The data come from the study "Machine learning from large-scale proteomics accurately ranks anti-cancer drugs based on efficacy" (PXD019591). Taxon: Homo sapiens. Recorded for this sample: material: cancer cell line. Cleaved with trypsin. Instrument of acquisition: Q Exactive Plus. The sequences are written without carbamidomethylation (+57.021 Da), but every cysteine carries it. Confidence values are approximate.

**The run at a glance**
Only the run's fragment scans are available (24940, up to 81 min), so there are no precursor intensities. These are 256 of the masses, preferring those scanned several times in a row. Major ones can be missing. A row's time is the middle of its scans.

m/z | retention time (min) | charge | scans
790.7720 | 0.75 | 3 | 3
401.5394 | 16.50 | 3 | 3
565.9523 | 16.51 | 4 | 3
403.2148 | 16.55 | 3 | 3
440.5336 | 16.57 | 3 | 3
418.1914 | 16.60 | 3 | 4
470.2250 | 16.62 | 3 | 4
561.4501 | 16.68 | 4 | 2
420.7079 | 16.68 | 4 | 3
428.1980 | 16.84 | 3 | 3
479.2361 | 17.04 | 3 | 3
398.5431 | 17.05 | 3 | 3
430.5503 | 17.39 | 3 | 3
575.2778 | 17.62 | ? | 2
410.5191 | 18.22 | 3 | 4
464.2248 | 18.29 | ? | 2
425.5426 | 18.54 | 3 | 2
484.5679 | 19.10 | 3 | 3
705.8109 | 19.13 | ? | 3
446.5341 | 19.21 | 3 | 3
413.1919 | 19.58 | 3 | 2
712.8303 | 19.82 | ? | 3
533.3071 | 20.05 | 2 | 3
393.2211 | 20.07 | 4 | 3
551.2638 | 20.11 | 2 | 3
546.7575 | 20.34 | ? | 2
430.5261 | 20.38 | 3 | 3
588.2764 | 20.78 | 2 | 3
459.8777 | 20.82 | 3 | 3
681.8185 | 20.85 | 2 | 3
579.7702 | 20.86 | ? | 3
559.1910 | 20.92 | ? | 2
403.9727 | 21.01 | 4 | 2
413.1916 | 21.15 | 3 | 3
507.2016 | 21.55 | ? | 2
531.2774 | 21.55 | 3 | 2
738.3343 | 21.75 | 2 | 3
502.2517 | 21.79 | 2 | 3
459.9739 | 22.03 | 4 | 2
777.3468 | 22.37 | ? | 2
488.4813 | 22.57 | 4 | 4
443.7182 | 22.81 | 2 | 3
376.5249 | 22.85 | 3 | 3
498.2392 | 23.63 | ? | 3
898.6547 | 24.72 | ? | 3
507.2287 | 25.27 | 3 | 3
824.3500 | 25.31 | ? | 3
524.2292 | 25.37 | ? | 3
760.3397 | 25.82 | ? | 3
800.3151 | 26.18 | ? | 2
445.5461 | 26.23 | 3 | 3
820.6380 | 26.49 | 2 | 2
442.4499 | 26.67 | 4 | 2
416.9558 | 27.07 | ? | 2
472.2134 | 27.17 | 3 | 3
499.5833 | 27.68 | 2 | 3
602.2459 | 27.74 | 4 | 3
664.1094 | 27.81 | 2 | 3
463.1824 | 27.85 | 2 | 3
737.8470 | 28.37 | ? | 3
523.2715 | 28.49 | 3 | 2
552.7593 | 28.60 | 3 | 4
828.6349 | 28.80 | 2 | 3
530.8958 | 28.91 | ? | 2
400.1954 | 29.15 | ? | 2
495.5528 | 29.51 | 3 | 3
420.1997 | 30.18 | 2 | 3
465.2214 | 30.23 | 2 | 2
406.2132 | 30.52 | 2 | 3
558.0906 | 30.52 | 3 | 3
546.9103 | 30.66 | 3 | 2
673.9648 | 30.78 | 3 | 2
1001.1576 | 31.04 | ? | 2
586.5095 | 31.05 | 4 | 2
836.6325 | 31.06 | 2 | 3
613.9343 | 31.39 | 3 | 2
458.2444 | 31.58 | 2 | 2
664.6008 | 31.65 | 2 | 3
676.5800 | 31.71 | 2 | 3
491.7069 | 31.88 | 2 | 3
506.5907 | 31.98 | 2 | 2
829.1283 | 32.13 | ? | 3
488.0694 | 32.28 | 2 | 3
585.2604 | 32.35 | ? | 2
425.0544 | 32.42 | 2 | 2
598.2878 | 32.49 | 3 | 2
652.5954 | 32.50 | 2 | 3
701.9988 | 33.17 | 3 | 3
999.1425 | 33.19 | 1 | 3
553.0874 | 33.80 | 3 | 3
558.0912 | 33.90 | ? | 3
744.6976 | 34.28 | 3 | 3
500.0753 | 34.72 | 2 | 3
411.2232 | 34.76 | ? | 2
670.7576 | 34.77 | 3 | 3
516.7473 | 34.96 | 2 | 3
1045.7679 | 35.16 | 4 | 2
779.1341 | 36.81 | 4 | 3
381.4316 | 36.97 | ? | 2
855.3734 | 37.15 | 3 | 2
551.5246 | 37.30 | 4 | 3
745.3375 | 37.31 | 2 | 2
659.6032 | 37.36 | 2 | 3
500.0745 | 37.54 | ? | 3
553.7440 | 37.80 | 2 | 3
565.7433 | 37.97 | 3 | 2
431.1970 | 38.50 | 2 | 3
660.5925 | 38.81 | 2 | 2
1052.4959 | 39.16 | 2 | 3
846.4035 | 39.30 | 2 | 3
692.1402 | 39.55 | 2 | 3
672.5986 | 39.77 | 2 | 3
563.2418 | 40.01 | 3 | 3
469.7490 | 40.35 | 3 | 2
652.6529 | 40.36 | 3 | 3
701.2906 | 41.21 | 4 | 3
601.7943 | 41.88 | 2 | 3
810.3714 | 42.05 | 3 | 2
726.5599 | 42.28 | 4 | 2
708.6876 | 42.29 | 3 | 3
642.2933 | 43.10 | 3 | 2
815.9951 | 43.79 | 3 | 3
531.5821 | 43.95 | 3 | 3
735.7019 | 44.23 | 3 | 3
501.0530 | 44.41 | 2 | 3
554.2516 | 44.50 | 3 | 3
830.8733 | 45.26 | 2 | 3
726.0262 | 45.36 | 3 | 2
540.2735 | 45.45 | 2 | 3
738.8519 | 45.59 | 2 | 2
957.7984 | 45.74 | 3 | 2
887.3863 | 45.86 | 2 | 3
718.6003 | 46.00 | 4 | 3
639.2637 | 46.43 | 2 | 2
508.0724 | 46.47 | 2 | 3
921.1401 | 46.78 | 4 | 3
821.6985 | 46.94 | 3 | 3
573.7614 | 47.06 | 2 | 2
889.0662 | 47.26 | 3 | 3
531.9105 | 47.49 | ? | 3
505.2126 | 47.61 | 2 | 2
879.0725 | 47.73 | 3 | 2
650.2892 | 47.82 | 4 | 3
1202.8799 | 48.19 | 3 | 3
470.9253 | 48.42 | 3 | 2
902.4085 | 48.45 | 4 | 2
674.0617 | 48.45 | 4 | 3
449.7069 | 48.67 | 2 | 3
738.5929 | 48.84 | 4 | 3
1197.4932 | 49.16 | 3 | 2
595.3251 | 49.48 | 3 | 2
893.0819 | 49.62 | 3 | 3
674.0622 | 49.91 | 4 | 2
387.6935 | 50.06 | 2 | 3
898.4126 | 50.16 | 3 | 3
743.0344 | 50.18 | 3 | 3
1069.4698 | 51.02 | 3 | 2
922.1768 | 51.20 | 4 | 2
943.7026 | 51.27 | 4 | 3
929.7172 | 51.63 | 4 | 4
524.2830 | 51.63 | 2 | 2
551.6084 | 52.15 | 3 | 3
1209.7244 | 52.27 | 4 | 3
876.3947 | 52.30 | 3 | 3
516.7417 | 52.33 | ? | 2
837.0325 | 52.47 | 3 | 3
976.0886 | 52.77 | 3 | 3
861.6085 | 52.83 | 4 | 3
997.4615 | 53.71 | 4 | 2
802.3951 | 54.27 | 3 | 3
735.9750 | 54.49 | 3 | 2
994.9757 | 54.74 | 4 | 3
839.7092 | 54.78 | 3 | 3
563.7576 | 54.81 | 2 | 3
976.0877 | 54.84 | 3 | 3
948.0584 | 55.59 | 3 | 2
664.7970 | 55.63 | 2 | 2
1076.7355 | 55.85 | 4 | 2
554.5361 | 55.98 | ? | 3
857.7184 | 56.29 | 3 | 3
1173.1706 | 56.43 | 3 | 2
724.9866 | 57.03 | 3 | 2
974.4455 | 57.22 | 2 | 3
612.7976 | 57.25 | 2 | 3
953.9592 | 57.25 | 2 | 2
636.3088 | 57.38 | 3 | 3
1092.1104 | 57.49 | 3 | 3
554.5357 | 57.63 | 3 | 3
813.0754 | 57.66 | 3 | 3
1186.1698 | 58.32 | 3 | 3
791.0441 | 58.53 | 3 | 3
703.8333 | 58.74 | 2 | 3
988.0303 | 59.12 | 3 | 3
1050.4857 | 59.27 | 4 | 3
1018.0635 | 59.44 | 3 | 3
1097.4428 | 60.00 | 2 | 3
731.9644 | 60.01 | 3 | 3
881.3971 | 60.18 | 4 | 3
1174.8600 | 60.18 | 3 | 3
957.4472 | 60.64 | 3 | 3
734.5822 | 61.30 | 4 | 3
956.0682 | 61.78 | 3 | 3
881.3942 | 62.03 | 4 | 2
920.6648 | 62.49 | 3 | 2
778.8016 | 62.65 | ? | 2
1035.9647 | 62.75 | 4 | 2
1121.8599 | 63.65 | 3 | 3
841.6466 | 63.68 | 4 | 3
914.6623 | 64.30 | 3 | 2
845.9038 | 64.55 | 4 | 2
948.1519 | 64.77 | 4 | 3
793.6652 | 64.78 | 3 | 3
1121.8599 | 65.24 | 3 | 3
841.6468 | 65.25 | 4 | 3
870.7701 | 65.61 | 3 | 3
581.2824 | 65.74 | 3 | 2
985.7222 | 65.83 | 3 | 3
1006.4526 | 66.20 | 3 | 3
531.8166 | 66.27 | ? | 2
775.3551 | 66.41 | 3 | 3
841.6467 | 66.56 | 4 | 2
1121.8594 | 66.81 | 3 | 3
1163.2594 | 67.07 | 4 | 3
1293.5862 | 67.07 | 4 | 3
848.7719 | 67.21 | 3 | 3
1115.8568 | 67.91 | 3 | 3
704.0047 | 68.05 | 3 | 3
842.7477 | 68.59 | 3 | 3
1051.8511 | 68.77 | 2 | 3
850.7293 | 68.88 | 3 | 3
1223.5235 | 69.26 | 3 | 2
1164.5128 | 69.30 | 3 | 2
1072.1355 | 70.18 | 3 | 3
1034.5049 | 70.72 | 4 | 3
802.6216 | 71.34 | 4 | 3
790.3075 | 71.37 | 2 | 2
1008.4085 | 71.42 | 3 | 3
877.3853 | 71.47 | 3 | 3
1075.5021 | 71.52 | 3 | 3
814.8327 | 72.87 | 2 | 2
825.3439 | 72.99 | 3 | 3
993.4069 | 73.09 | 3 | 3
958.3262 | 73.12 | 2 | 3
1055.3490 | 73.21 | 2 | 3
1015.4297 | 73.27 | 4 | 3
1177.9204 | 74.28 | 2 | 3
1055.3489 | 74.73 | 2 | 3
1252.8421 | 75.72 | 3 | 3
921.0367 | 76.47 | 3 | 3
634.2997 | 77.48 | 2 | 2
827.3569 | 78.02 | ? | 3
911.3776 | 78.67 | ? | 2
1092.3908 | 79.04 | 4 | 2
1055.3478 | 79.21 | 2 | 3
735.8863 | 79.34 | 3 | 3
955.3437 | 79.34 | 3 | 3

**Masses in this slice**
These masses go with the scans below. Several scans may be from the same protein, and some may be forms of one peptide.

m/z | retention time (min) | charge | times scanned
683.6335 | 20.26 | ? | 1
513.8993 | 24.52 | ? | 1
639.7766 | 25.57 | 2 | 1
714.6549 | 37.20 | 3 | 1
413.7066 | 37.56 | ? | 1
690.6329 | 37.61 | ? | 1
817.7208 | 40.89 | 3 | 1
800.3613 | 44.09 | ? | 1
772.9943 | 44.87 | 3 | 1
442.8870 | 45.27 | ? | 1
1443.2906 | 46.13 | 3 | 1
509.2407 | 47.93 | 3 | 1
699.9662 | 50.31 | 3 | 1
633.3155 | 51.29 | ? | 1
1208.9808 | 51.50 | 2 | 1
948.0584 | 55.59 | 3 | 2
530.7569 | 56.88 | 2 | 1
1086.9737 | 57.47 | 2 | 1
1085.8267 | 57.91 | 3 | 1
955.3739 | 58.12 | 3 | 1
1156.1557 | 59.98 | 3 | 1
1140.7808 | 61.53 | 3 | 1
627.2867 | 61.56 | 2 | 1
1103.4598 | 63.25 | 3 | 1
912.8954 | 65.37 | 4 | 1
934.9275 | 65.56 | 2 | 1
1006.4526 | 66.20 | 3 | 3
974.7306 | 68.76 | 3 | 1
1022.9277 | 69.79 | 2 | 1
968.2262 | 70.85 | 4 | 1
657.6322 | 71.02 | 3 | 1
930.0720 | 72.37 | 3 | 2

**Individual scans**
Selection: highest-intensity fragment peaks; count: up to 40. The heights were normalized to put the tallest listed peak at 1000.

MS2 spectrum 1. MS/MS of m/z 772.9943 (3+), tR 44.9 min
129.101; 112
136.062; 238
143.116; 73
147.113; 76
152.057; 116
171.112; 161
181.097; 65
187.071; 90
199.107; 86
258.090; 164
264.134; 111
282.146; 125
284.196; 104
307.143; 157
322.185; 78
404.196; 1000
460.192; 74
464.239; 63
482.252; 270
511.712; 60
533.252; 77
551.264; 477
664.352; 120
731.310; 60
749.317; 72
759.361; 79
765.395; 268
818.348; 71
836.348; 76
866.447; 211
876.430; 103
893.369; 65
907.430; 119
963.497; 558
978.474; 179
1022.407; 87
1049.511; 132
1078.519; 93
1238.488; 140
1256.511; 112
Plausible peptides:
1. SS(+79.97)PSHSTTSGETDPTTIFPCK | possible
2. SSPS(+79.97)HSTTSGETDPTTIFPCK | unlikely
3. SSPSHS(+79.97)TTSGETDPTTIFPCK | unlikely
4. S(+79.97)SPSHSTTSGETDPTTIFPCK | unlikely
Protein: Transcriptional-regulating factor 1 (TRERF1, Q96PN7), if the peptide is right
Fragment matches (best match): 404.196 y3, 963.497 y8, 551.264 y4, 482.252 y8 2+, 765.395 y6, 866.447 y7, 258.090 internal PC, 171.112 internal PT-CO, 307.143 y2, 664.352 y5, 1256.511 b13-H3PO4, 129.101 y1-H2O, 1078.519 y9, 187.071 internal GE, 199.107 internal PT, 533.252 y4-H2O, 147.113 y1, 181.097 internal PT-H2O

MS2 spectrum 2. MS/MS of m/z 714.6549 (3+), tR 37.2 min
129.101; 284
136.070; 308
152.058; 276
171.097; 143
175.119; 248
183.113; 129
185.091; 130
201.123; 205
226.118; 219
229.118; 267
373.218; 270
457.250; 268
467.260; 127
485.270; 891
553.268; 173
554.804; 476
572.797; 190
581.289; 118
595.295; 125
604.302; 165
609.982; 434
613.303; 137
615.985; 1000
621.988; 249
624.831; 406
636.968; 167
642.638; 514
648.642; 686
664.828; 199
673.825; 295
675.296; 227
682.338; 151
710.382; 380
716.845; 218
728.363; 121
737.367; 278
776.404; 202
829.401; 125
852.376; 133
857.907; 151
Plausible peptides:
1. LDTGPQS(+79.97)LSGKST(+79.97)PQPPSGK | unlikely
2. LDTGPQSLS(+79.97)GKST(+79.97)PQPPSGK | unlikely
3. LDTGPQS(+79.97)LSGKS(+79.97)TPQPPSGK | unlikely
4. LDTGPQSLSGKS(+79.97)T(+79.97)PQPPSGK | unlikely
Protein: General transcription factor IIF subunit 1 (GTF2F1, P35269), if the peptide is right
Fragment matches (best match): 485.270 y5, 710.382 y7, 673.825 y13-NH3 2+, 129.101 y1-H2O, 229.118 b2, 716.845 y14-H3PO4 2+, 201.123 a2, 857.907 y17-H3PO4 2+, 682.338 y13 2+, 467.260 y5-H2O, 829.401 y16-H3PO4 2+

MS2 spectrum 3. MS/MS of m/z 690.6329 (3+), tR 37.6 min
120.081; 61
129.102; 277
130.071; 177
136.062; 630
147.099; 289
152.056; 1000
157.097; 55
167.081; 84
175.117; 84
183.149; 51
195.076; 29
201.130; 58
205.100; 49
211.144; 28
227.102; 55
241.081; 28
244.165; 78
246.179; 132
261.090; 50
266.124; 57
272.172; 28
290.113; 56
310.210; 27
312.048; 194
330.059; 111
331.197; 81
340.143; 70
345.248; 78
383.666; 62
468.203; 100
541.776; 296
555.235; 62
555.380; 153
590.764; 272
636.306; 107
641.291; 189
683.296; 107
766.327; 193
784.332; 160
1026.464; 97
Plausible peptides:
1. AMHQSQTMEGCSS(+79.97)PIVVK | likely
2. AMHQSQTMEGCS(+79.97)SPIVVK | unlikely
Protein: CUGBP Elav-like family member 2 (CELF2, O95319)
Fragment matches (best match): 129.102 y1-H2O, 766.327 b7-H2O, 784.332 b7, 555.380 y5, 246.179 y2, 683.296 b6, 468.203 b4, 1026.464 y9, 345.248 y3, 340.143 b3, 383.666 b7-H2O 2+, 555.235 b5, 310.210 internal PIV

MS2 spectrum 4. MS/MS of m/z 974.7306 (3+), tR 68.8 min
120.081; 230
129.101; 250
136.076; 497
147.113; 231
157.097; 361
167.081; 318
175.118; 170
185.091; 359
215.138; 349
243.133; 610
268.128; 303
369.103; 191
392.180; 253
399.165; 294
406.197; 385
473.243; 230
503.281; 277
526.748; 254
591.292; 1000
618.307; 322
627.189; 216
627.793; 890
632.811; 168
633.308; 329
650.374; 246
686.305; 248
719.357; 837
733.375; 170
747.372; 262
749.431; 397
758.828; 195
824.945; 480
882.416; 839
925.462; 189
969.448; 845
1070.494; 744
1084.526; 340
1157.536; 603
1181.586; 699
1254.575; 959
Plausible peptides:
1. N(+0.98)SNMS(+79.97)DEFISLSPGT(+79.97)PPSTLSSSSYR | unlikely
2. NSN(+0.98)MS(+79.97)DEFISLSPGT(+79.97)PPSTLSSSSYR | unlikely
Protein: BRCA1-associated RING domain protein 1 (BARD1, Q99728), if the peptide is right
Fragment matches (best match): 591.292 y11 2+, 969.448 y9-H2O, 882.416 y8-H2O, 1181.586 y11, 136.076 imm(Y), 1084.526 y10, 686.305 y6, 120.081 imm(F), 758.828 y14 2+, 175.118 y1, 632.811 y12-H3PO4 2+

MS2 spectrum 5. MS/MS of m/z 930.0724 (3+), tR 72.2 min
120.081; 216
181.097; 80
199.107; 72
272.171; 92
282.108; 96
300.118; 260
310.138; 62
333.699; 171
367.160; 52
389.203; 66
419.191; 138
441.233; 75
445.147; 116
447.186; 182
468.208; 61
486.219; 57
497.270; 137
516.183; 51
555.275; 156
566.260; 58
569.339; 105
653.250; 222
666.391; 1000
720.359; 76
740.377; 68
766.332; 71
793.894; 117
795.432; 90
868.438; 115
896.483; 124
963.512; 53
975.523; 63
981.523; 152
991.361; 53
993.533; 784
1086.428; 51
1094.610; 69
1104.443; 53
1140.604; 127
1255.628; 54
Plausible peptides:
1. S(+79.97)FDQDSDVDIFPSDFPTEPPSLPR | possible
2. SFDQDS(+79.97)DVDIFPSDFPTEPPSLPR | unlikely
Protein: DNA topoisomerase 2-beta (TOP2B, Q02880)
Fragment matches (best match): 666.391 y6, 993.533 y9, 300.118 internal PSD, 120.081 imm(F), 447.186 internal FPSD, 333.699 y6 2+, 497.270 y9 2+, 1140.604 y10, 896.483 y8, 793.894 y14 2+, 569.339 y5, 282.108 internal PSD-H2O, 272.171 y2, 795.432 y7, 181.097 internal PT-H2O, 720.359 y13 2+, 199.107 internal PT, 975.523 y9-H2O, 1255.628 y11, 991.361 b9-H3PO4, 1104.443 b10-H3PO4

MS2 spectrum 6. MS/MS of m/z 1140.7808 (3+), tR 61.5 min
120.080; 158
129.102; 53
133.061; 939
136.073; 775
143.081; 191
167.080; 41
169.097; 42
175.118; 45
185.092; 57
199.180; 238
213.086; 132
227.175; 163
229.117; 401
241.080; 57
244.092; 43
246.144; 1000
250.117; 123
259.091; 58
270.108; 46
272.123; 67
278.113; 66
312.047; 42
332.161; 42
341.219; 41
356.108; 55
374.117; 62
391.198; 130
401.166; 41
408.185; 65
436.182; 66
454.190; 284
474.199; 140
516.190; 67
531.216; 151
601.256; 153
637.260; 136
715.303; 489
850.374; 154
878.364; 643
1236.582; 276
Plausible peptides:
1. AAEEDETQNQHDDSSSDSGT(+79.97)PSGPDFNYILN | unlikely
2. AAEEDETQNQHDDS(+79.97)SSDSGTPSGPDFNYILN | unlikely
3. AAEEDETQNQHDDSSSDS(+79.97)GTPSGPDFNYILN | unlikely
4. AAEEDETQNQHDDSS(+79.97)SDSGTPSGPDFNYILN | unlikely
Protein: DNA topoisomerase 2-beta (TOP2B, Q02880), if the peptide is right
Fragment matches (best match): 246.144 y2, 133.061 y1, 136.073 imm(Y), 229.117 y2-NH3, 454.190 internal PSGPD, 1236.582 y11, 199.180 internal IL-CO, 143.081 b2, 227.175 internal IL, 120.080 imm(F), 601.256 internal PSGPDF, 474.199 internal PDFN, 637.260 internal PDFNY, 213.086 internal PD, 391.198 internal NYI, 250.117 internal NY-CO, 272.123 b3, 516.190 b5, 278.113 internal NY, 374.117 internal EED, 259.091 internal EE, 241.080 internal EE-H2O, 185.092 internal PS, 356.108 internal EED-H2O, 270.108 internal GPD, 401.166 b4, 167.080 internal PS-H2O, 341.219 y3-H2O

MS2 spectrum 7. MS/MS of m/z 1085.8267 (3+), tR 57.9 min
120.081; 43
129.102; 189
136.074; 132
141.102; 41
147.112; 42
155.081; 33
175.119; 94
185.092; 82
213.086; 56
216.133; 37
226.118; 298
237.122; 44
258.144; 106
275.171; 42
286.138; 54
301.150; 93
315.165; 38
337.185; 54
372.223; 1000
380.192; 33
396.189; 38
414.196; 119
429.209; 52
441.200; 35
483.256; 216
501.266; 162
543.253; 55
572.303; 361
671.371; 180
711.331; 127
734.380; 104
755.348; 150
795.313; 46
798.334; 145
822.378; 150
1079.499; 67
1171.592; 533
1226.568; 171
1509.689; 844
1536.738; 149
Plausible peptides:
1. TAQQNGDT(+79.97)PEAQGLDITTYGESNLVAEPQK | likely
Protein: Condensin complex subunit 2 (NCAPH, Q15003), if the peptide is right
Fragment matches: 372.223 y3, 1171.592 y11, 572.303 y5, 226.118 internal PQ, 483.256 y4-H2O, 129.102 y1-H2O, 671.371 y6, 501.266 y4, 1536.738 y14, 798.334 b8-H3PO4, 136.074 imm(Y), 414.196 internal QGLD, 258.144 y2-NH3, 301.150 b3, 543.253 b5, 286.138 internal GLD, 429.209 b4, 275.171 y2, 147.112 y1, 315.165 internal SNL, 155.081 b2-H2O

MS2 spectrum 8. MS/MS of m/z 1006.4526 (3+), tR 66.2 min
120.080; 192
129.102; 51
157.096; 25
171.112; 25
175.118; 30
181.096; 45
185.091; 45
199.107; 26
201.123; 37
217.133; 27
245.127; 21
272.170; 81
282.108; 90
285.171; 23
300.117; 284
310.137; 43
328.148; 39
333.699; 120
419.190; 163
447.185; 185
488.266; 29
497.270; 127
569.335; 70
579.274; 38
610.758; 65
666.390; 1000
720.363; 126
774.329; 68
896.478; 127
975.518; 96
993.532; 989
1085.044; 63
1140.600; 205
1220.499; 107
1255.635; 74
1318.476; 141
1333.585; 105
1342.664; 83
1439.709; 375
Plausible peptides:
1. KTSFDQDS(+79.97)DVDIFPSDFPTEPPSLPR | probable
2. KTS(+79.97)FDQDSDVDIFPSDFPTEPPSLPR | unlikely
Protein: DNA topoisomerase 2-beta (TOP2B, Q02880)
Fragment matches (best match): 666.390 y6, 993.532 y9, 1439.709 y13, 300.117 internal PSD, 1140.600 y10, 120.080 imm(F), 447.185 internal FPSD, 1318.476 b11, 497.270 y9 2+, 896.478 y8, 720.363 y13 2+, 333.699 y6 2+, 1220.499 b11-H3PO4, 1333.585 b12-H3PO4, 975.518 y9-H2O, 282.108 internal PSD-H2O, 1342.664 y12, 272.170 y2, 1255.635 y11, 569.335 y5, 610.758 b11-H3PO4 2+, 185.091 internal PS, 181.096 internal PT-H2O, 310.137 internal PTE-H2O, 328.148 internal PTE, 579.274 b5, 201.123 internal SL, 175.118 y1, 488.266 y9-H2O 2+, 217.133 internal FP-CO, 199.107 internal PT, 157.096 internal PS-CO, 171.112 internal PT-CO, 285.171 y5 2+, 245.127 internal FP

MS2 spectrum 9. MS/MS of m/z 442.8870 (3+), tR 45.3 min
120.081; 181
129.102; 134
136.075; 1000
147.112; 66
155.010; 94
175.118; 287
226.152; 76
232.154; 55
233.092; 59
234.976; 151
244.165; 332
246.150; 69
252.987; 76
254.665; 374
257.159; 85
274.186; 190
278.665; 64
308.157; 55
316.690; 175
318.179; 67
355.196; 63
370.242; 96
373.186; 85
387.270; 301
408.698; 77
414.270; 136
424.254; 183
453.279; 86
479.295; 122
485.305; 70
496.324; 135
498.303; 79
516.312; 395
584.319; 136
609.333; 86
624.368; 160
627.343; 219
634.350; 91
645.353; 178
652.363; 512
Plausible peptides:
1. KQIT(+79.97)MEELVR | confident
Protein: Plectin (PLEC, Q15149)
Fragment matches: 516.312 y4, 387.270 y3, 175.118 y1, 627.343 y5-H2O, 274.186 y2, 120.081 b2-H2O 2+, 645.353 y5, 584.319 b5-H3PO4, 370.242 b3, 453.279 b4-H3PO4, 257.159 b2, 498.303 y4-H2O

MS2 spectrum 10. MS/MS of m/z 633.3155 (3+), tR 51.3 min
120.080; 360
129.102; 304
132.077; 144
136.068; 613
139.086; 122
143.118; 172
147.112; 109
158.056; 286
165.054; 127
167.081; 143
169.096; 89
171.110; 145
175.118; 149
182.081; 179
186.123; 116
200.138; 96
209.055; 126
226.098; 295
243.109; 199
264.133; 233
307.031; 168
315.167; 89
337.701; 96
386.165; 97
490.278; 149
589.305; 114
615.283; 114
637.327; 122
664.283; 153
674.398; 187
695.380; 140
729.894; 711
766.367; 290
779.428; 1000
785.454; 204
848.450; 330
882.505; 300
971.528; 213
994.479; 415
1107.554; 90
Plausible peptides:
1. NQVS(+79.97)YVRPAEPAFLAR | probable
Protein: Uncharacterized protein KIAA1143 (KIAA1143, Q96AT1)
Fragment matches: 779.428 y14-H3PO4 2+, 729.894 y13-H3PO4 2+, 120.080 imm(F), 971.528 y9, 243.109 b2, 674.398 y6, 175.118 y1, 695.380 y12 2+, 337.701 y6 2+

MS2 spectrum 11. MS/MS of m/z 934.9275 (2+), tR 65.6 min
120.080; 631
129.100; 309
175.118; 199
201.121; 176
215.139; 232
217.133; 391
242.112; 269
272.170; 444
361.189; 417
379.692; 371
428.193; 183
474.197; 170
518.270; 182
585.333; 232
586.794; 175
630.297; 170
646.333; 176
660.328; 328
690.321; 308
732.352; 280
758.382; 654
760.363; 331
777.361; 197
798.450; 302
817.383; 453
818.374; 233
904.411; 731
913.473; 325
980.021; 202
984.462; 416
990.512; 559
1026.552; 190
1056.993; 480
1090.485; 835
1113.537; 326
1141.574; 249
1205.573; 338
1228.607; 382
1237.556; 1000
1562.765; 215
Plausible peptides:
1. SLS(+79.97)CLSDLDGGVALEPR | likely
2. S(+79.97)LSCLSDLDGGVALEPR | unlikely
Protein: Protein phosphatase 1 regulatory subunit 3D (PPP1R3D, O95685)
Fragment matches (best match): 272.170 y2, 1228.607 y12, 913.473 y9, 798.450 y8, 1141.574 y11, 585.333 y5, 175.118 y1, 1026.552 y10, 201.121 b2, 630.297 b6-H3PO4

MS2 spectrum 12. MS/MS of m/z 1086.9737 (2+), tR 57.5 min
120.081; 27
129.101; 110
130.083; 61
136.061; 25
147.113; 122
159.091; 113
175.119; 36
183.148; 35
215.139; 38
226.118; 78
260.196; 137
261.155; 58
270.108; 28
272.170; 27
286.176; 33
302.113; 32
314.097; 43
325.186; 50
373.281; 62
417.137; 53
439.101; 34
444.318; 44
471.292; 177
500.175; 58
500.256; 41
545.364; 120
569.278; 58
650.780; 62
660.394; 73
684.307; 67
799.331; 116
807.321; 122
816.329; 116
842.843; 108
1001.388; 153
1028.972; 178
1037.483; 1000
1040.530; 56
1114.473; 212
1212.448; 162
Plausible peptides:
1. RGTGQS(+79.97)DDSDIWDDTALIK | probable
Protein: Survival motor neuron protein (SMN1, Q16637)
Fragment matches: 1114.473 b11-H3PO4, 1212.448 b11, 1001.388 b10-H3PO4, 260.196 y2, 147.113 y1, 545.364 y5, 799.331 b8-H3PO4, 816.329 b15-H3PO4 2+, 159.091 imm(W), 129.101 y1-H2O, 660.394 y6, 684.307 b7-H3PO4, 650.780 b12-H3PO4 2+, 373.281 y3, 569.278 b6-H3PO4, 417.137 internal WDD, 444.318 y4, 500.256 b5, 286.176 internal TAL, 302.113 internal WD

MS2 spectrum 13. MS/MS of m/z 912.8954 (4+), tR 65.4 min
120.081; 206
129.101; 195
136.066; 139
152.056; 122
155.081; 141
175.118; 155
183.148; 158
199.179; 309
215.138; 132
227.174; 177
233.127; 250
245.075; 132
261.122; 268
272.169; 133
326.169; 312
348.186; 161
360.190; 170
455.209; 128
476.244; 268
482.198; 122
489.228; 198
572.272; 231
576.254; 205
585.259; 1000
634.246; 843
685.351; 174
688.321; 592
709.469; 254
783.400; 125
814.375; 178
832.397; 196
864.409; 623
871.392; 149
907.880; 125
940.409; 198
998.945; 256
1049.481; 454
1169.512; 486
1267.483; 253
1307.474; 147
Plausible peptides:
1. LIPLDEECSM(+15.99)DETPYVETLEPGGSGGS(+79.97)PDGAGGSK with an M+1 precursor | possible
Protein: Serine/threonine-protein phosphatase 1 regulatory subunit 10 (PPP1R10, Q96QC0), if the peptide is right
Fragment matches: 585.259 y15-H3PO4 2+, 634.246 y15 2+, 688.321 y8, 1169.512 y15-H3PO4, 326.169 internal PLD, 199.179 a2, 261.122 internal PY, 476.244 y6, 1267.483 y15, 233.127 internal PY-CO, 489.228 internal PYVE, 129.101 y1-H2O, 227.174 b2, 360.190 internal PYV, 348.186 y4, 871.392 y11-H3PO4, 155.081 internal PG, 215.138 internal TL, 245.075 internal DE, 455.209 internal PLDE

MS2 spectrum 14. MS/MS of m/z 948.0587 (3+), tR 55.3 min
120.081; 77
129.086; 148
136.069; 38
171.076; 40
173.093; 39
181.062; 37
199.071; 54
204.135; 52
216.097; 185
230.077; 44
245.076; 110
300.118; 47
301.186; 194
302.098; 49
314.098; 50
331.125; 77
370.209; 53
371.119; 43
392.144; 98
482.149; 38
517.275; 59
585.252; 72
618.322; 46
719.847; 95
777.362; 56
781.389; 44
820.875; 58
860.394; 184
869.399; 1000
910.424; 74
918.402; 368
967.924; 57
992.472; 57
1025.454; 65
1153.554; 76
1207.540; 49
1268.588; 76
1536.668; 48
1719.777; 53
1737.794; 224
Plausible peptides:
1. TNDGEDEFVPSDGLDKDEYTFS(+79.97)PGK | confident
Protein: DNA topoisomerase 2-beta (TOP2B, Q02880)
Fragment matches: 869.399 y16-H3PO4 2+, 918.402 y16 2+, 1737.794 y16-H3PO4, 301.186 y3, 216.097 b2, 245.076 internal ED, 392.144 internal DEF, 719.847 y13-H3PO4 2+, 120.081 imm(F), 331.125 b3, 1153.554 y10-H3PO4, 1268.588 y11-H3PO4, 910.424 y8-H3PO4, 585.252 internal PSDGLD, 1025.454 y9-H3PO4, 517.275 y5-H3PO4, 820.875 y15-H3PO4 2+, 992.472 y18-H3PO4 2+, 967.924 y17 2+, 777.362 y14-H3PO4 2+, 199.071 b2-NH3, 370.209 y4-H3PO4, 204.135 y2, 314.098 b3-NH3, 302.098 internal DGE, 1207.540 y22-H3PO4 2+, 1536.668 y13, 300.118 internal PSD, 618.322 y6-H3PO4, 781.389 y7-H3PO4, 230.077 internal ND, 371.119 b4-NH3

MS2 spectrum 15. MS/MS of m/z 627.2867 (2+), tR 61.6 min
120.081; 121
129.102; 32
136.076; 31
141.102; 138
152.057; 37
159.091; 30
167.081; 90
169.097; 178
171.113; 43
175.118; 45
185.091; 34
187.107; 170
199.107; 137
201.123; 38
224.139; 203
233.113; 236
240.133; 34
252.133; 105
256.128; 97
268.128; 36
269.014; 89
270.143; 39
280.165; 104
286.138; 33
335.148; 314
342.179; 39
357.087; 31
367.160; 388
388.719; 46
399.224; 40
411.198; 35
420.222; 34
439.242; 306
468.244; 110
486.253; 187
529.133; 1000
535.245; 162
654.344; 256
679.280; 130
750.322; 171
Plausible peptides:
1. TPSLSPASS(+79.97)LDV | possible
2. TPSLSPAS(+79.97)SLDV | possible
3. TPSLS(+79.97)PASSLDV | unlikely
Protein: Echinoderm microtubule-associated protein-like 3 (EML3, Q32P44)
Fragment matches (best match): 654.344 b7, 233.113 y2, 486.253 b5, 199.107 b2, 468.244 b5-H2O, 256.128 internal SPA, 171.113 a2, 399.224 b4, 268.128 b3-H2O, 286.138 b3

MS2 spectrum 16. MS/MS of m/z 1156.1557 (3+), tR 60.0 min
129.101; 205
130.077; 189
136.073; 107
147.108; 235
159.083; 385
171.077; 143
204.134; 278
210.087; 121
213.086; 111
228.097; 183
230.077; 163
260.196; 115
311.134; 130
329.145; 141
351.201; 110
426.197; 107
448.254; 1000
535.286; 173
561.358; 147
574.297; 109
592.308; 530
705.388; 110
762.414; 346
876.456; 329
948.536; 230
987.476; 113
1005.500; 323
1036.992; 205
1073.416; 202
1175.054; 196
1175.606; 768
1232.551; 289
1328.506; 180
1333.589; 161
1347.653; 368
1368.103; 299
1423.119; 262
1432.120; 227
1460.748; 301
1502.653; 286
Plausible peptides:
1. ASSTGTES(+79.97)SDDFEERDPDLGDGLENGLGSPFGK | possible
2. ASSTGTESS(+79.97)DDFEERDPDLGDGLENGLGSPFGK | unlikely
3. ASS(+79.97)TGTESSDDFEERDPDLGDGLENGLGSPFGK | unlikely
4. AS(+79.97)STGTESSDDFEERDPDLGDGLENGLGSPFGK | unlikely
Protein: GEM-interacting protein (GMIP, Q9P107)
Fragment matches (best match): 448.254 y4, 1175.606 y12, 592.308 y6, 1347.653 y14, 762.414 y8, 876.456 y9, 1005.500 y10, 1460.748 y15, 1368.103 y26-H3PO4 2+, 1232.551 y23 2+, 204.134 y2, 1036.992 y20 2+, 129.101 y1-H2O, 1175.054 y22 2+, 228.097 b3-H2O, 535.286 y5, 230.077 internal GDG, 1333.589 y25 2+, 329.145 b4-H2O, 987.476 y10-H2O, 213.086 internal DP, 705.388 y7, 351.201 y3, 574.297 y6-H2O

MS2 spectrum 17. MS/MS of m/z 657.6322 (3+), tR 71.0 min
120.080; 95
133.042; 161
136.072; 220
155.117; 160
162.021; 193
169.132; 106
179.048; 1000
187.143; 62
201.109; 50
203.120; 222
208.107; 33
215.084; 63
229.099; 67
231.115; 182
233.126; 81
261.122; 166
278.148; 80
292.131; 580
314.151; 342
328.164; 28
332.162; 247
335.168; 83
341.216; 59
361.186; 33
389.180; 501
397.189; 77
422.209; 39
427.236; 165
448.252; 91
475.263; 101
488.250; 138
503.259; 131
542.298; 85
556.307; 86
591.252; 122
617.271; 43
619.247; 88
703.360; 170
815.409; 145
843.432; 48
Plausible peptides:
1. VMTIPYQPMPASS(+79.97)PVIC | likely
2. VMTIPYQPMPAS(+79.97)SPVIC | unlikely
Protein: Poly(rC)-binding protein 1 (PCBP1, Q15365)
Fragment matches (best match): 179.048 y1, 292.131 y2, 389.180 internal PYQ, 314.151 b3-H2O, 332.162 b3, 203.120 a2, 231.115 b2, 261.122 internal PY, 427.236 b4-H2O, 133.042 imm(C(cam)), 815.409 b7-H2O, 488.250 y4, 619.247 internal PASS(+79.97)PV, 542.298 b5, 233.126 internal PY-CO, 397.189 internal PMPA, 229.099 internal PM, 617.271 internal PYQPM

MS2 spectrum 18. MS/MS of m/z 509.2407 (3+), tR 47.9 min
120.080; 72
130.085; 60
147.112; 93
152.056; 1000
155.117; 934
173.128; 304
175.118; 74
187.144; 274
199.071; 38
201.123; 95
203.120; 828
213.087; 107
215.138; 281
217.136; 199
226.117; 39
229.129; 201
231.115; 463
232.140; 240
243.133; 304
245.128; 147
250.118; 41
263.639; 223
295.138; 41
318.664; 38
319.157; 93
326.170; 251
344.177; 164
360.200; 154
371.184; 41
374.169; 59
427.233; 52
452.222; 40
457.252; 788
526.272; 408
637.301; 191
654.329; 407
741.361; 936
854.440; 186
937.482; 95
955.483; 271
Plausible peptides:
1. VMLETLSQS(+79.97)PQGR | confident
Protein: Poly(rC)-binding protein 1 (PCBP1, Q15365)
Fragment matches: 741.361 y7-H3PO4, 203.120 a2, 457.252 y4, 231.115 b2, 526.272 y5-H3PO4, 654.329 y6-H3PO4, 173.128 internal LS-CO, 243.133 internal LE, 215.138 internal TL, 187.144 internal TL-CO, 955.483 y9-H3PO4, 232.140 y2, 263.639 y5-H3PO4 2+, 229.129 y4 2+, 854.440 y8-H3PO4, 360.200 y3, 201.123 internal LS, 175.118 y1, 371.184 y7-H3PO4 2+, 226.117 internal PQ

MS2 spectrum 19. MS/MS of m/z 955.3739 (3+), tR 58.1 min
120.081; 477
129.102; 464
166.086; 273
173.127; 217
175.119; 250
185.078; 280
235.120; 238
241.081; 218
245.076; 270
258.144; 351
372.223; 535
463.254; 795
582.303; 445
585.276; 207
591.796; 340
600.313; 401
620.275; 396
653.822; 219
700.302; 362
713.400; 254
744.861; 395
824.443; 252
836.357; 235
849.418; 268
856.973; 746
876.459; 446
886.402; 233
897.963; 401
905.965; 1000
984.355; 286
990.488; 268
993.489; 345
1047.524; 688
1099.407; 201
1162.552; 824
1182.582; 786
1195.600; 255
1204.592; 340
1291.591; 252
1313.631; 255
Plausible peptides:
1. KSGVSS(+79.97)DNEDDDDEEDGNYLHPSLF | possible
2. KSGVS(+79.97)SDNEDDDDEEDGNYLHPSLF | possible
Protein: Splicing factor, suppressor of white-apricot homolog (SFSWAP, Q12872)
Fragment matches (best match): 1162.552 y10, 463.254 y4, 1047.524 y9, 372.223 b4, 120.081 imm(F), 876.459 y7, 582.303 y5-H2O, 600.313 y5, 166.086 y1, 245.076 internal ED, 713.400 y6, 1291.591 y11, 235.120 internal HP

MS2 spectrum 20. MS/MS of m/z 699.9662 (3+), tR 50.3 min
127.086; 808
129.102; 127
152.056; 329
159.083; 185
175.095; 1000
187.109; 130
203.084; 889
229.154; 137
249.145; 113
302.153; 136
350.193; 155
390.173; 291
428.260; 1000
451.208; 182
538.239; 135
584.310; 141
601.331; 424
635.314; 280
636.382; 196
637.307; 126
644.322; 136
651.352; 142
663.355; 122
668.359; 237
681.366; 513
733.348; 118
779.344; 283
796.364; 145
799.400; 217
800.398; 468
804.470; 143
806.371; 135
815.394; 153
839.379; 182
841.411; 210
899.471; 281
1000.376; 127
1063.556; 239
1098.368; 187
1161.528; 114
Plausible peptides:
1. AMVS(+79.97)PFHSPPSTPSS(+79.97)PGVR | possible
2. AMVSPFHS(+79.97)PPSTPSS(+79.97)PGVR | unlikely
Protein: CapZ-interacting protein (RCSD1, Q6JBY9)
Fragment matches (best match): 428.260 y4, 203.084 b2, 681.366 y7-H3PO4, 390.173 y7 2+, 779.344 y7, 1063.556 y11-H3PO4, 839.379 b8-H3PO4, 584.310 y6-H3PO4, 644.322 y13-H3PO4 2+, 302.153 b3, 806.371 y15-H2O 2+, 1161.528 y11, 249.145 y5-H3PO4 2+

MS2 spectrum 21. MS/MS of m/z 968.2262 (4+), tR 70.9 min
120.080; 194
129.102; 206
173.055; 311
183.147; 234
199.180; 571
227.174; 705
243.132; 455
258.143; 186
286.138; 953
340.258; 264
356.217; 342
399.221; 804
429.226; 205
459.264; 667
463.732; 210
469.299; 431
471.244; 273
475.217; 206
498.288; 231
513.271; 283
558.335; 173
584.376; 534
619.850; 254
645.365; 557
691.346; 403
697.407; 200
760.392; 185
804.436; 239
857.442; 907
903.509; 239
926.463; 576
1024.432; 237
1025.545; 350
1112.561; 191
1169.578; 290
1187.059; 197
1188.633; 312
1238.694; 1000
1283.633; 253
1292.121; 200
Plausible peptides:
1. LILELDPTFEPIPTHMNALGSQANGSVS(+79.97)PDSVGGGLR | probable
Protein: Tensin-3 (TNS3, Q68CZ2)
Fragment matches: 857.442 y9, 227.174 b2, 459.264 y5, 926.463 y10-H3PO4, 199.180 a2, 645.365 y7, 243.132 internal LE, 469.299 b4, 1025.545 y11-H3PO4, 356.217 internal ILE, 1169.578 y13-H3PO4, 513.271 y11-H3PO4 2+, 471.244 internal LELD, 340.258 b3, 1283.633 y14-H3PO4, 1024.432 y10, 463.732 y10-H3PO4 2+, 475.217 internal PTFE, 429.226 y9 2+, 697.407 b6, 120.080 imm(F), 1112.561 y12-H3PO4, 258.143 internal LGS, 760.392 y8, 558.335 y6

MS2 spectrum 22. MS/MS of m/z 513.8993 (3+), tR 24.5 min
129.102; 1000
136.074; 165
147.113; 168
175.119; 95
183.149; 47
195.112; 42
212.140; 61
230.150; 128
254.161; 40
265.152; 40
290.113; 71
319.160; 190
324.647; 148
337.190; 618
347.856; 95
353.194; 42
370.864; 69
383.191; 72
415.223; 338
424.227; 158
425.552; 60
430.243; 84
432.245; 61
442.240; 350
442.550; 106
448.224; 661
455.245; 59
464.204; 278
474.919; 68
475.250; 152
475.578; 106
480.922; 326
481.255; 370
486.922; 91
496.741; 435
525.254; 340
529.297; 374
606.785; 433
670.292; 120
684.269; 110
Plausible peptides:
1. TKYGS(+79.97)QEHPIGDK | probable
Protein: Ras GTPase-activating protein 3 (RASA3, Q14644)
Fragment matches: 129.102 y1-H2O, 496.741 y9-H3PO4 2+, 606.785 y11-H3PO4 2+, 529.297 y5, 525.254 y10-H3PO4 2+, 319.160 y3, 147.113 y1, 136.074 imm(Y), 230.150 b2, 383.191 internal PIGD, 212.140 b2-H2O, 432.245 y4, 265.152 y5 2+

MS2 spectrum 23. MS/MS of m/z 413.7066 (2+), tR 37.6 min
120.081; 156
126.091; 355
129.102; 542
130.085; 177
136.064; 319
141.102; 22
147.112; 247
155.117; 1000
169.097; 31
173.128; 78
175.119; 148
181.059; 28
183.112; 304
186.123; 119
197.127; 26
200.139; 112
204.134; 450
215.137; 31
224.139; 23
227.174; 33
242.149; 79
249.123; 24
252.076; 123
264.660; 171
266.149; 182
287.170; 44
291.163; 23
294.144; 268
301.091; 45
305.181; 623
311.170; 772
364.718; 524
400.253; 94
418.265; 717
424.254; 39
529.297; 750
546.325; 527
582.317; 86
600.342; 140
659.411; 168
Plausible peptides:
1. S(+79.97)LQLTGK | confident
Protein: SUN domain-containing ossification factor (SUCO, Q9UBS9)
Fragment matches: 311.170 b3-H3PO4, 529.297 y5-NH3, 418.265 y4, 305.181 y3, 129.102 y1-H2O, 546.325 y5, 364.718 prec-H3PO4 2+, 204.134 y2, 183.112 b2-H3PO4, 147.112 y1, 130.085 y1-NH3, 264.660 y5-H2O 2+, 659.411 y6, 186.123 y2-H2O, 400.253 y4-H2O, 242.149 internal LQ, 287.170 y3-H2O, 424.254 b4-H3PO4, 215.137 internal LT, 197.127 internal LT-H2O

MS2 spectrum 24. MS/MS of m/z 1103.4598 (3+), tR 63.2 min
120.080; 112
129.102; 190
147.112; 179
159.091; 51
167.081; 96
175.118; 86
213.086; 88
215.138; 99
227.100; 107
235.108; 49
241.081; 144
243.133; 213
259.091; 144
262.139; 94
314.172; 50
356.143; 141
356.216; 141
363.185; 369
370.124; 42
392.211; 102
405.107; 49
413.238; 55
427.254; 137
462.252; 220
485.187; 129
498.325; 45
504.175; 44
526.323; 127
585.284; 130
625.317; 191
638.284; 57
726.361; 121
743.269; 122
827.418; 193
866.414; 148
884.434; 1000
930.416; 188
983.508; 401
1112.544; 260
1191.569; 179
Plausible peptides:
1. LELAVCDEPS(+79.97)EPEEEEEMEVGTTYVTDK | confident
Protein: DNA mismatch repair protein Msh6 (MSH6, P52701)
Fragment matches: 884.434 y8, 983.508 y9, 363.185 y3, 1112.544 y10, 462.252 y4, 243.133 b2, 827.418 y7, 625.317 y5, 129.102 y1-H2O, 930.416 b8, 147.112 y1, 866.414 y8-H2O, 241.081 internal EE-H2O, 259.091 internal EE, 356.216 b3, 356.143 internal EPE, 427.254 b4, 485.187 internal EPEE, 526.323 b5, 743.269 internal PEEEEE, 726.361 y6, 227.100 internal EP, 215.138 a2, 262.139 y2, 413.238 internal ELAV, 314.172 internal ELA, 405.107 internal CDE, 498.325 a5, 504.175 internal VCDE

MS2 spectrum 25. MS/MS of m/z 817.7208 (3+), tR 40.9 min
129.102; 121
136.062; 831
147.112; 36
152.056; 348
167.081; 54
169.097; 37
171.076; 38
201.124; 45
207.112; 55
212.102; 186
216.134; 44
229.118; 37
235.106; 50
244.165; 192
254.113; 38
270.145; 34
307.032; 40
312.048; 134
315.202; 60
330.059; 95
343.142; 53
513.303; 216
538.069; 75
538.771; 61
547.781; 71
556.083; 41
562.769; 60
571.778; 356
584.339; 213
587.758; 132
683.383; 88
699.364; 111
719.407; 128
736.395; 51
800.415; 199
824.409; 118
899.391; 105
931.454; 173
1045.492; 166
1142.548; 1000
Plausible peptides:
1. VSKS(+79.97)PSPASTSTVPNMTDAPTAPK | unlikely
2. VSKSPS(+79.97)PASTSTVPNMTDAPTAPK | unlikely
3. VS(+79.97)KSPSPASTSTVPNMTDAPTAPK | unlikely
4. VSKSPSPASTS(+79.97)TVPNMTDAPTAPK | unlikely
Protein: Little elongation complex subunit 2 (ICE2, Q659A1), if the peptide is right
Fragment matches (best match): 1142.548 y11, 571.778 y11 2+, 513.303 y5, 584.339 y6, 800.415 y8, 244.165 y2, 212.102 internal PN, 931.454 y9, 1045.492 y10, 129.102 y1-H2O, 699.364 y7, 562.769 y11-H2O 2+, 315.202 b3, 343.142 internal PNM, 736.395 b8-H3PO4, 201.124 internal TV, 216.134 internal SK, 169.097 b2-H2O, 147.112 y1, 270.145 internal APT

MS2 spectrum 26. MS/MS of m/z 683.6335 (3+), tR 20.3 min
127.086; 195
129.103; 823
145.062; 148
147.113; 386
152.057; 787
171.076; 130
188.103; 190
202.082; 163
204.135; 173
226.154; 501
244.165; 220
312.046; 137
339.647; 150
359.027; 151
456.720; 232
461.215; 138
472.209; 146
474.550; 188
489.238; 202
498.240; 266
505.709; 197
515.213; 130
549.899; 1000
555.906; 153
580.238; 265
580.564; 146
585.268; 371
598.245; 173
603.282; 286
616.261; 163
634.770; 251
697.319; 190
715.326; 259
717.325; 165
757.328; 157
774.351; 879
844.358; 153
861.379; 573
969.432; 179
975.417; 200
Plausible peptides:
1. GPSGTDTVSGQSNSGNNGNNGK | confident
Protein: Trinucleotide repeat-containing gene 6B protein (TNRC6B, Q9UPQ9)
Fragment matches: 774.351 y8, 129.103 y1-H2O, 861.379 y9, 147.113 y1, 603.282 y6, 715.326 b8, 489.238 y5, 975.417 y10, 127.086 a2, 697.319 b8-H2O, 969.432 b11-H2O, 598.245 b7-H2O, 204.135 y2, 717.325 y7, 202.082 internal SN, 616.261 b7, 757.328 y8-NH3, 844.358 y9-NH3, 145.062 internal SG, 472.209 y5-NH3, 515.213 b6

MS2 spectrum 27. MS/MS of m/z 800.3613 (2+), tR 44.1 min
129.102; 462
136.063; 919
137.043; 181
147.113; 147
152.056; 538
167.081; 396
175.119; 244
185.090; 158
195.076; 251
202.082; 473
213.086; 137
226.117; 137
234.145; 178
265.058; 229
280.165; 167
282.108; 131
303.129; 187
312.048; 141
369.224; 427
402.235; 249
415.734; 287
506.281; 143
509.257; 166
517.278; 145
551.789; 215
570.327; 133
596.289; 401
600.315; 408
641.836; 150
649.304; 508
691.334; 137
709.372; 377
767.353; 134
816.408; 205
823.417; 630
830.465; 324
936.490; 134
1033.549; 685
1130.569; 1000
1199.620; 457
Plausible peptides:
1. SNTPS(+79.97)PLNLSSTSSK | probable
Protein: Zinc finger E-box-binding homeobox 2 (ZEB2, O60315)
Fragment matches: 1033.549 y10, 823.417 y8, 649.304 y12 2+, 202.082 b2, 129.102 y1-H2O, 1199.620 y12-H3PO4, 600.315 y12-H3PO4 2+, 596.289 y6, 709.372 y7, 265.058 internal PS(+79.97), 551.789 y11-H3PO4 2+, 303.129 b3, 234.145 y2, 509.257 y5, 147.113 y1, 517.278 y10 2+, 936.490 y9

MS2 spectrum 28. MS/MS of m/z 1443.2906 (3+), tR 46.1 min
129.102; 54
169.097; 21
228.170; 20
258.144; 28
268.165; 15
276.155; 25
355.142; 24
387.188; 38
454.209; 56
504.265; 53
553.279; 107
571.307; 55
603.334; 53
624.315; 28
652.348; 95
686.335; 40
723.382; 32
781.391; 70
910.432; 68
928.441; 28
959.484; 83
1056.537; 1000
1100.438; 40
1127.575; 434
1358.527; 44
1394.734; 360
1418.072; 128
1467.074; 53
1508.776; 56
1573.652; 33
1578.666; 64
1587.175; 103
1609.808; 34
Plausible peptides:
1. VKLDDDS(+79.97)DDDEESKEGQESSSSAANTNPAVAPPCVVVEEK | probable
Protein: Splicing factor, suppressor of white-apricot homolog (SFSWAP, Q12872)
Fragment matches: 1056.537 y9, 1127.575 y10, 1394.734 y13, 553.279 internal PPCVV, 652.348 internal PPCVVV, 959.484 y8, 454.209 internal PPCV, 1508.776 y14, 571.307 b5, 129.102 y1-H2O, 603.334 y5, 504.265 y4, 1358.527 b12-H3PO4, 686.335 b6, 1100.438 b10-H3PO4, 387.188 y3-H2O, 1573.652 b14-H3PO4, 258.144 y2-H2O, 276.155 y2, 355.142 internal PPC, 169.097 internal PA, 228.170 b2, 268.165 internal PAV

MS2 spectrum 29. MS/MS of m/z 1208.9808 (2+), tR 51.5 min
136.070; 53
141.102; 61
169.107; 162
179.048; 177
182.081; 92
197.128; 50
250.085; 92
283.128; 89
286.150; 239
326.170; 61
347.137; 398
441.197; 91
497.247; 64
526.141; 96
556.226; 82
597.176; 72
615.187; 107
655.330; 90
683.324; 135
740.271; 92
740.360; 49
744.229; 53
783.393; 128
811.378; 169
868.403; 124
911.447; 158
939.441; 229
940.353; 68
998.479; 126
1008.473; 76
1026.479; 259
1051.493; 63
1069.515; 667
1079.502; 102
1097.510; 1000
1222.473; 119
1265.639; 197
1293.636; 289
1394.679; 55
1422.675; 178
Plausible peptides:
1. REPGGWGAGASAPVEDDS(+79.97)DAETY | confident
Protein: Cell death regulator Aven (AVEN, Q9NQS1)
Fragment matches: 1097.510 b12, 1069.515 a12, 1293.636 b14, 1026.479 b11, 286.150 b2, 939.441 b10, 1265.639 a14, 1422.675 b15, 811.378 b8, 911.447 a10, 683.324 b6, 783.393 a8, 998.479 a11, 868.403 b9, 1222.473 y11-H3PO4, 1079.502 b12-H2O, 182.081 y1, 441.197 internal PVED, 655.330 a6, 283.128 y2, 556.226 internal PVEDD, 497.247 b5, 326.170 internal PVE, 1394.679 a15, 197.128 internal PV

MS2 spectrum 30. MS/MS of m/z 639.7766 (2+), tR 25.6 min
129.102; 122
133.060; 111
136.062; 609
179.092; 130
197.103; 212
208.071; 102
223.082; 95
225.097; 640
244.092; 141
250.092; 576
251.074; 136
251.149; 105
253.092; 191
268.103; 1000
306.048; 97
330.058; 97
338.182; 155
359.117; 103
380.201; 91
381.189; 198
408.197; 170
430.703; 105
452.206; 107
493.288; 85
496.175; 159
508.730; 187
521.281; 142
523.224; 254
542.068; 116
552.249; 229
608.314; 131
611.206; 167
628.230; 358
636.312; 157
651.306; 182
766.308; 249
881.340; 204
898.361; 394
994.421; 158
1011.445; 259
Plausible peptides:
1. (+43.01)-SHLGNVHDQDN | probable
Protein: PEST proteolytic signal-containing nuclear protein (PCNP, Q8WW12)
Fragment matches: 268.103 b2, 225.097 internal HD-CO, 250.092 b2-H2O, 898.361 y8, 628.230 y5, 1011.445 y9, 552.249 b5, 881.340 y8-NH3, 381.189 b3, 253.092 internal HD, 408.197 internal GNVH, 611.206 y5-NH3, 496.175 internal HDQD, 994.421 y9-NH3, 244.092 internal DQ, 133.060 y1, 452.206 b8 2+, 251.149 internal HL, 359.117 y3-NH3

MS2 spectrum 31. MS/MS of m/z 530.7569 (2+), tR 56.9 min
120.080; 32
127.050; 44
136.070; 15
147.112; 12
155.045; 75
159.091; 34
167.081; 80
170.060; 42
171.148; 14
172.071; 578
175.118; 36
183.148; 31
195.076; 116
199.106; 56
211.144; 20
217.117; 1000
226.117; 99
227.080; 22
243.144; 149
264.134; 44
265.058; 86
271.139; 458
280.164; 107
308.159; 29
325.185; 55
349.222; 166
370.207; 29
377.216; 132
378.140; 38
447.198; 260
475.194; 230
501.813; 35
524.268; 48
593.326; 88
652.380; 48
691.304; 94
Plausible peptides:
1. GNVVPS(+79.97)PLPT | likely
Protein: Calcium-regulated heat-stable protein 1 (CARHSP1, Q9Y2V2), if the peptide is right
Fragment matches: 217.117 y2, 172.071 b2, 271.139 b3, 475.194 internal PS(+79.97)PL, 243.144 a3, 691.304 y6, 593.326 y6-H3PO4, 265.058 internal PS(+79.97), 155.045 b2-NH3, 199.106 y2-H2O, 378.140 internal S(+79.97)PL, 183.148 internal PL-CO, 370.207 b4, 211.144 internal PL

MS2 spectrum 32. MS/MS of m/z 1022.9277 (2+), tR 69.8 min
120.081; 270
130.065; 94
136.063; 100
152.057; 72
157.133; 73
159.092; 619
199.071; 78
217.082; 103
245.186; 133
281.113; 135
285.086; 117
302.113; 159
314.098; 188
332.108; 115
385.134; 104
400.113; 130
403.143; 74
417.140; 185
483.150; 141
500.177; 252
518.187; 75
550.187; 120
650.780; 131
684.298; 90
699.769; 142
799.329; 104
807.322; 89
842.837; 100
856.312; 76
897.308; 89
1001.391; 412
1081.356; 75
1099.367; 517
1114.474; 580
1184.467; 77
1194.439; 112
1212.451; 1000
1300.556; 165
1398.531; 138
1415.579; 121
Plausible peptides:
1. RGTGQS(+79.97)DDSDIWDDTALI | likely
2. RGT(+79.97)GQSDDSDIWDDTALI | unlikely
Protein: Survival motor neuron protein (SMN1, Q16637)
Fragment matches (best match): 1212.451 b11, 159.092 imm(W), 1114.474 b11-H3PO4, 1099.367 b10, 1001.391 b10-H3PO4, 314.098 internal DDT-H2O, 417.140 internal WDD, 1300.556 b12-H3PO4, 302.113 internal WD, 699.769 b12 2+, 1398.531 b12, 245.186 y2, 650.780 b12-H3PO4 2+, 1415.579 b13-H3PO4, 550.187 b10 2+, 332.108 internal DDT, 1194.439 b11-H2O, 799.329 b8-H3PO4, 217.082 internal DT, 897.308 b8, 199.071 internal DT-H2O, 856.312 b15-H2O 2+, 1081.356 b10-H2O, 518.187 internal WDDT, 403.143 internal DDTA

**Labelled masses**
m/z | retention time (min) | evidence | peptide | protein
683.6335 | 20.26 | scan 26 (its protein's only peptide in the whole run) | GPSGTDTVSGQSNSGNNGNNGK | TNRC6B (rests on one peptide)
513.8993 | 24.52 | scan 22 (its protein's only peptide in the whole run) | TKYGS(+79.97)QEHPIGDK | RASA3 (rests on one peptide)
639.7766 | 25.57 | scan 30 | (+43.01)-SHLGNVHDQDN | PCNP
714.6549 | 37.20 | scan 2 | LDTGPQS(+79.97)LSGKST(+79.97)PQPPSGK (only a guess) | GTF2F1, if the peptide is right
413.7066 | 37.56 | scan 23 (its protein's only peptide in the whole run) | S(+79.97)LQLTGK | SUCO (rests on one peptide)
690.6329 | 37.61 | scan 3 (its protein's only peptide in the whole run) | AMHQSQTMEGCSS(+79.97)PIVVK (site uncertain) | CELF2 (rests on one peptide)
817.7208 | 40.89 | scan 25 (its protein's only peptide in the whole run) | VSKS(+79.97)PSPASTSTVPNMTDAPTAPK (only a guess) | ICE2, if the peptide is right (rests on one peptide)
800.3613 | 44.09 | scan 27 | SNTPS(+79.97)PLNLSSTSSK | ZEB2
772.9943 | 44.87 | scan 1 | SS(+79.97)PSHSTTSGETDPTTIFPCK (only a guess) | TRERF1, if the peptide is right
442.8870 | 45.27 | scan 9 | KQIT(+79.97)MEELVR | PLEC
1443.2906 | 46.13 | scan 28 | VKLDDDS(+79.97)DDDEESKEGQESSSSAANTNPAVAPPCVVVEEK | SFSWAP
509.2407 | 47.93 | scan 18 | VMLETLSQS(+79.97)PQGR | PCBP1
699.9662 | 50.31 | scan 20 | AMVS(+79.97)PFHSPPSTPSS(+79.97)PGVR (site uncertain) | RCSD1
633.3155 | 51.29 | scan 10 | NQVS(+79.97)YVRPAEPAFLAR | KIAA1143
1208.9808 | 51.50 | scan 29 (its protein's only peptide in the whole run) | REPGGWGAGASAPVEDDS(+79.97)DAETY | AVEN (rests on one peptide)
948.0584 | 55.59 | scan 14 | TNDGEDEFVPSDGLDKDEYTFS(+79.97)PGK | TOP2B
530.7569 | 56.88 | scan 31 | GNVVPS(+79.97)PLPT (uncertain) | CARHSP1, if the peptide is right
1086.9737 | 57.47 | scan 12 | RGTGQS(+79.97)DDSDIWDDTALIK | SMN1
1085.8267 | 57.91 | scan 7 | TAQQNGDT(+79.97)PEAQGLDITTYGESNLVAEPQK (uncertain) | NCAPH, if the peptide is right
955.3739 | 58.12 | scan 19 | KSGVSS(+79.97)DNEDDDDEEDGNYLHPSLF (site uncertain) | SFSWAP
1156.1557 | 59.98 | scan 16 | ASSTGTES(+79.97)SDDFEERDPDLGDGLENGLGSPFGK (site uncertain) | GMIP
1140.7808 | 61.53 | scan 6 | AAEEDETQNQHDDSSSDSGT(+79.97)PSGPDFNYILN (only a guess) | TOP2B, if the peptide is right
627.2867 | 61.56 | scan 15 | TPSLSPASS(+79.97)LDV (site uncertain) | EML3
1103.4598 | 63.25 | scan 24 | LELAVCDEPS(+79.97)EPEEEEEMEVGTTYVTDK | MSH6
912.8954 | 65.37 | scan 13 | LIPLDEECSM(+15.99)DETPYVETLEPGGSGGS(+79.97)PDGAGGSK with an M+1 precursor (uncertain) | PPP1R10, if the peptide is right
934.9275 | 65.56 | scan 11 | SLS(+79.97)CLSDLDGGVALEPR (site uncertain) | PPP1R3D
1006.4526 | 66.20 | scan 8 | KTSFDQDS(+79.97)DVDIFPSDFPTEPPSLPR (site uncertain) | TOP2B
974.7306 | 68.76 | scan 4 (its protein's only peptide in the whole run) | N(+0.98)SNMS(+79.97)DEFISLSPGT(+79.97)PPSTLSSSSYR (only a guess) | BARD1, if the peptide is right (rests on one peptide)
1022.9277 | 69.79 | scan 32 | RGTGQS(+79.97)DDSDIWDDTALI (site uncertain) | SMN1
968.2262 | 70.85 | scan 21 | LILELDPTFEPIPTHMNALGSQANGSVS(+79.97)PDSVGGGLR | TNS3
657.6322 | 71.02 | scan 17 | VMTIPYQPMPASS(+79.97)PVIC (site uncertain) | PCBP1
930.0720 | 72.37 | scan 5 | S(+79.97)FDQDSDVDIFPSDFPTEPPSLPR (site uncertain) | TOP2B

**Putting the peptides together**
- Scans 5, 8 and 14: 3 peptides of DNA topoisomerase 2-beta (TOP2B, Q02880). These scans cover residues 1403-1427 and 1574-1599 of its 1626 residues. Scan 6 may belong here too.
- Scans 12 and 32: 2 peptides of Survival motor neuron protein (SMN1, Q16637). These scans cover residues 23-41 of its 294 residues.
- Scans 17 and 18: 2 peptides of Poly(rC)-binding protein 1 (PCBP1, Q15365). These scans cover residues 165-194 of its 356 residues.
- Scans 19 and 28: 2 peptides of Splicing factor, suppressor of white-apricot homolog (SFSWAP, Q12872). These scans cover residues 278-302 and 598-637 of its 951 residues.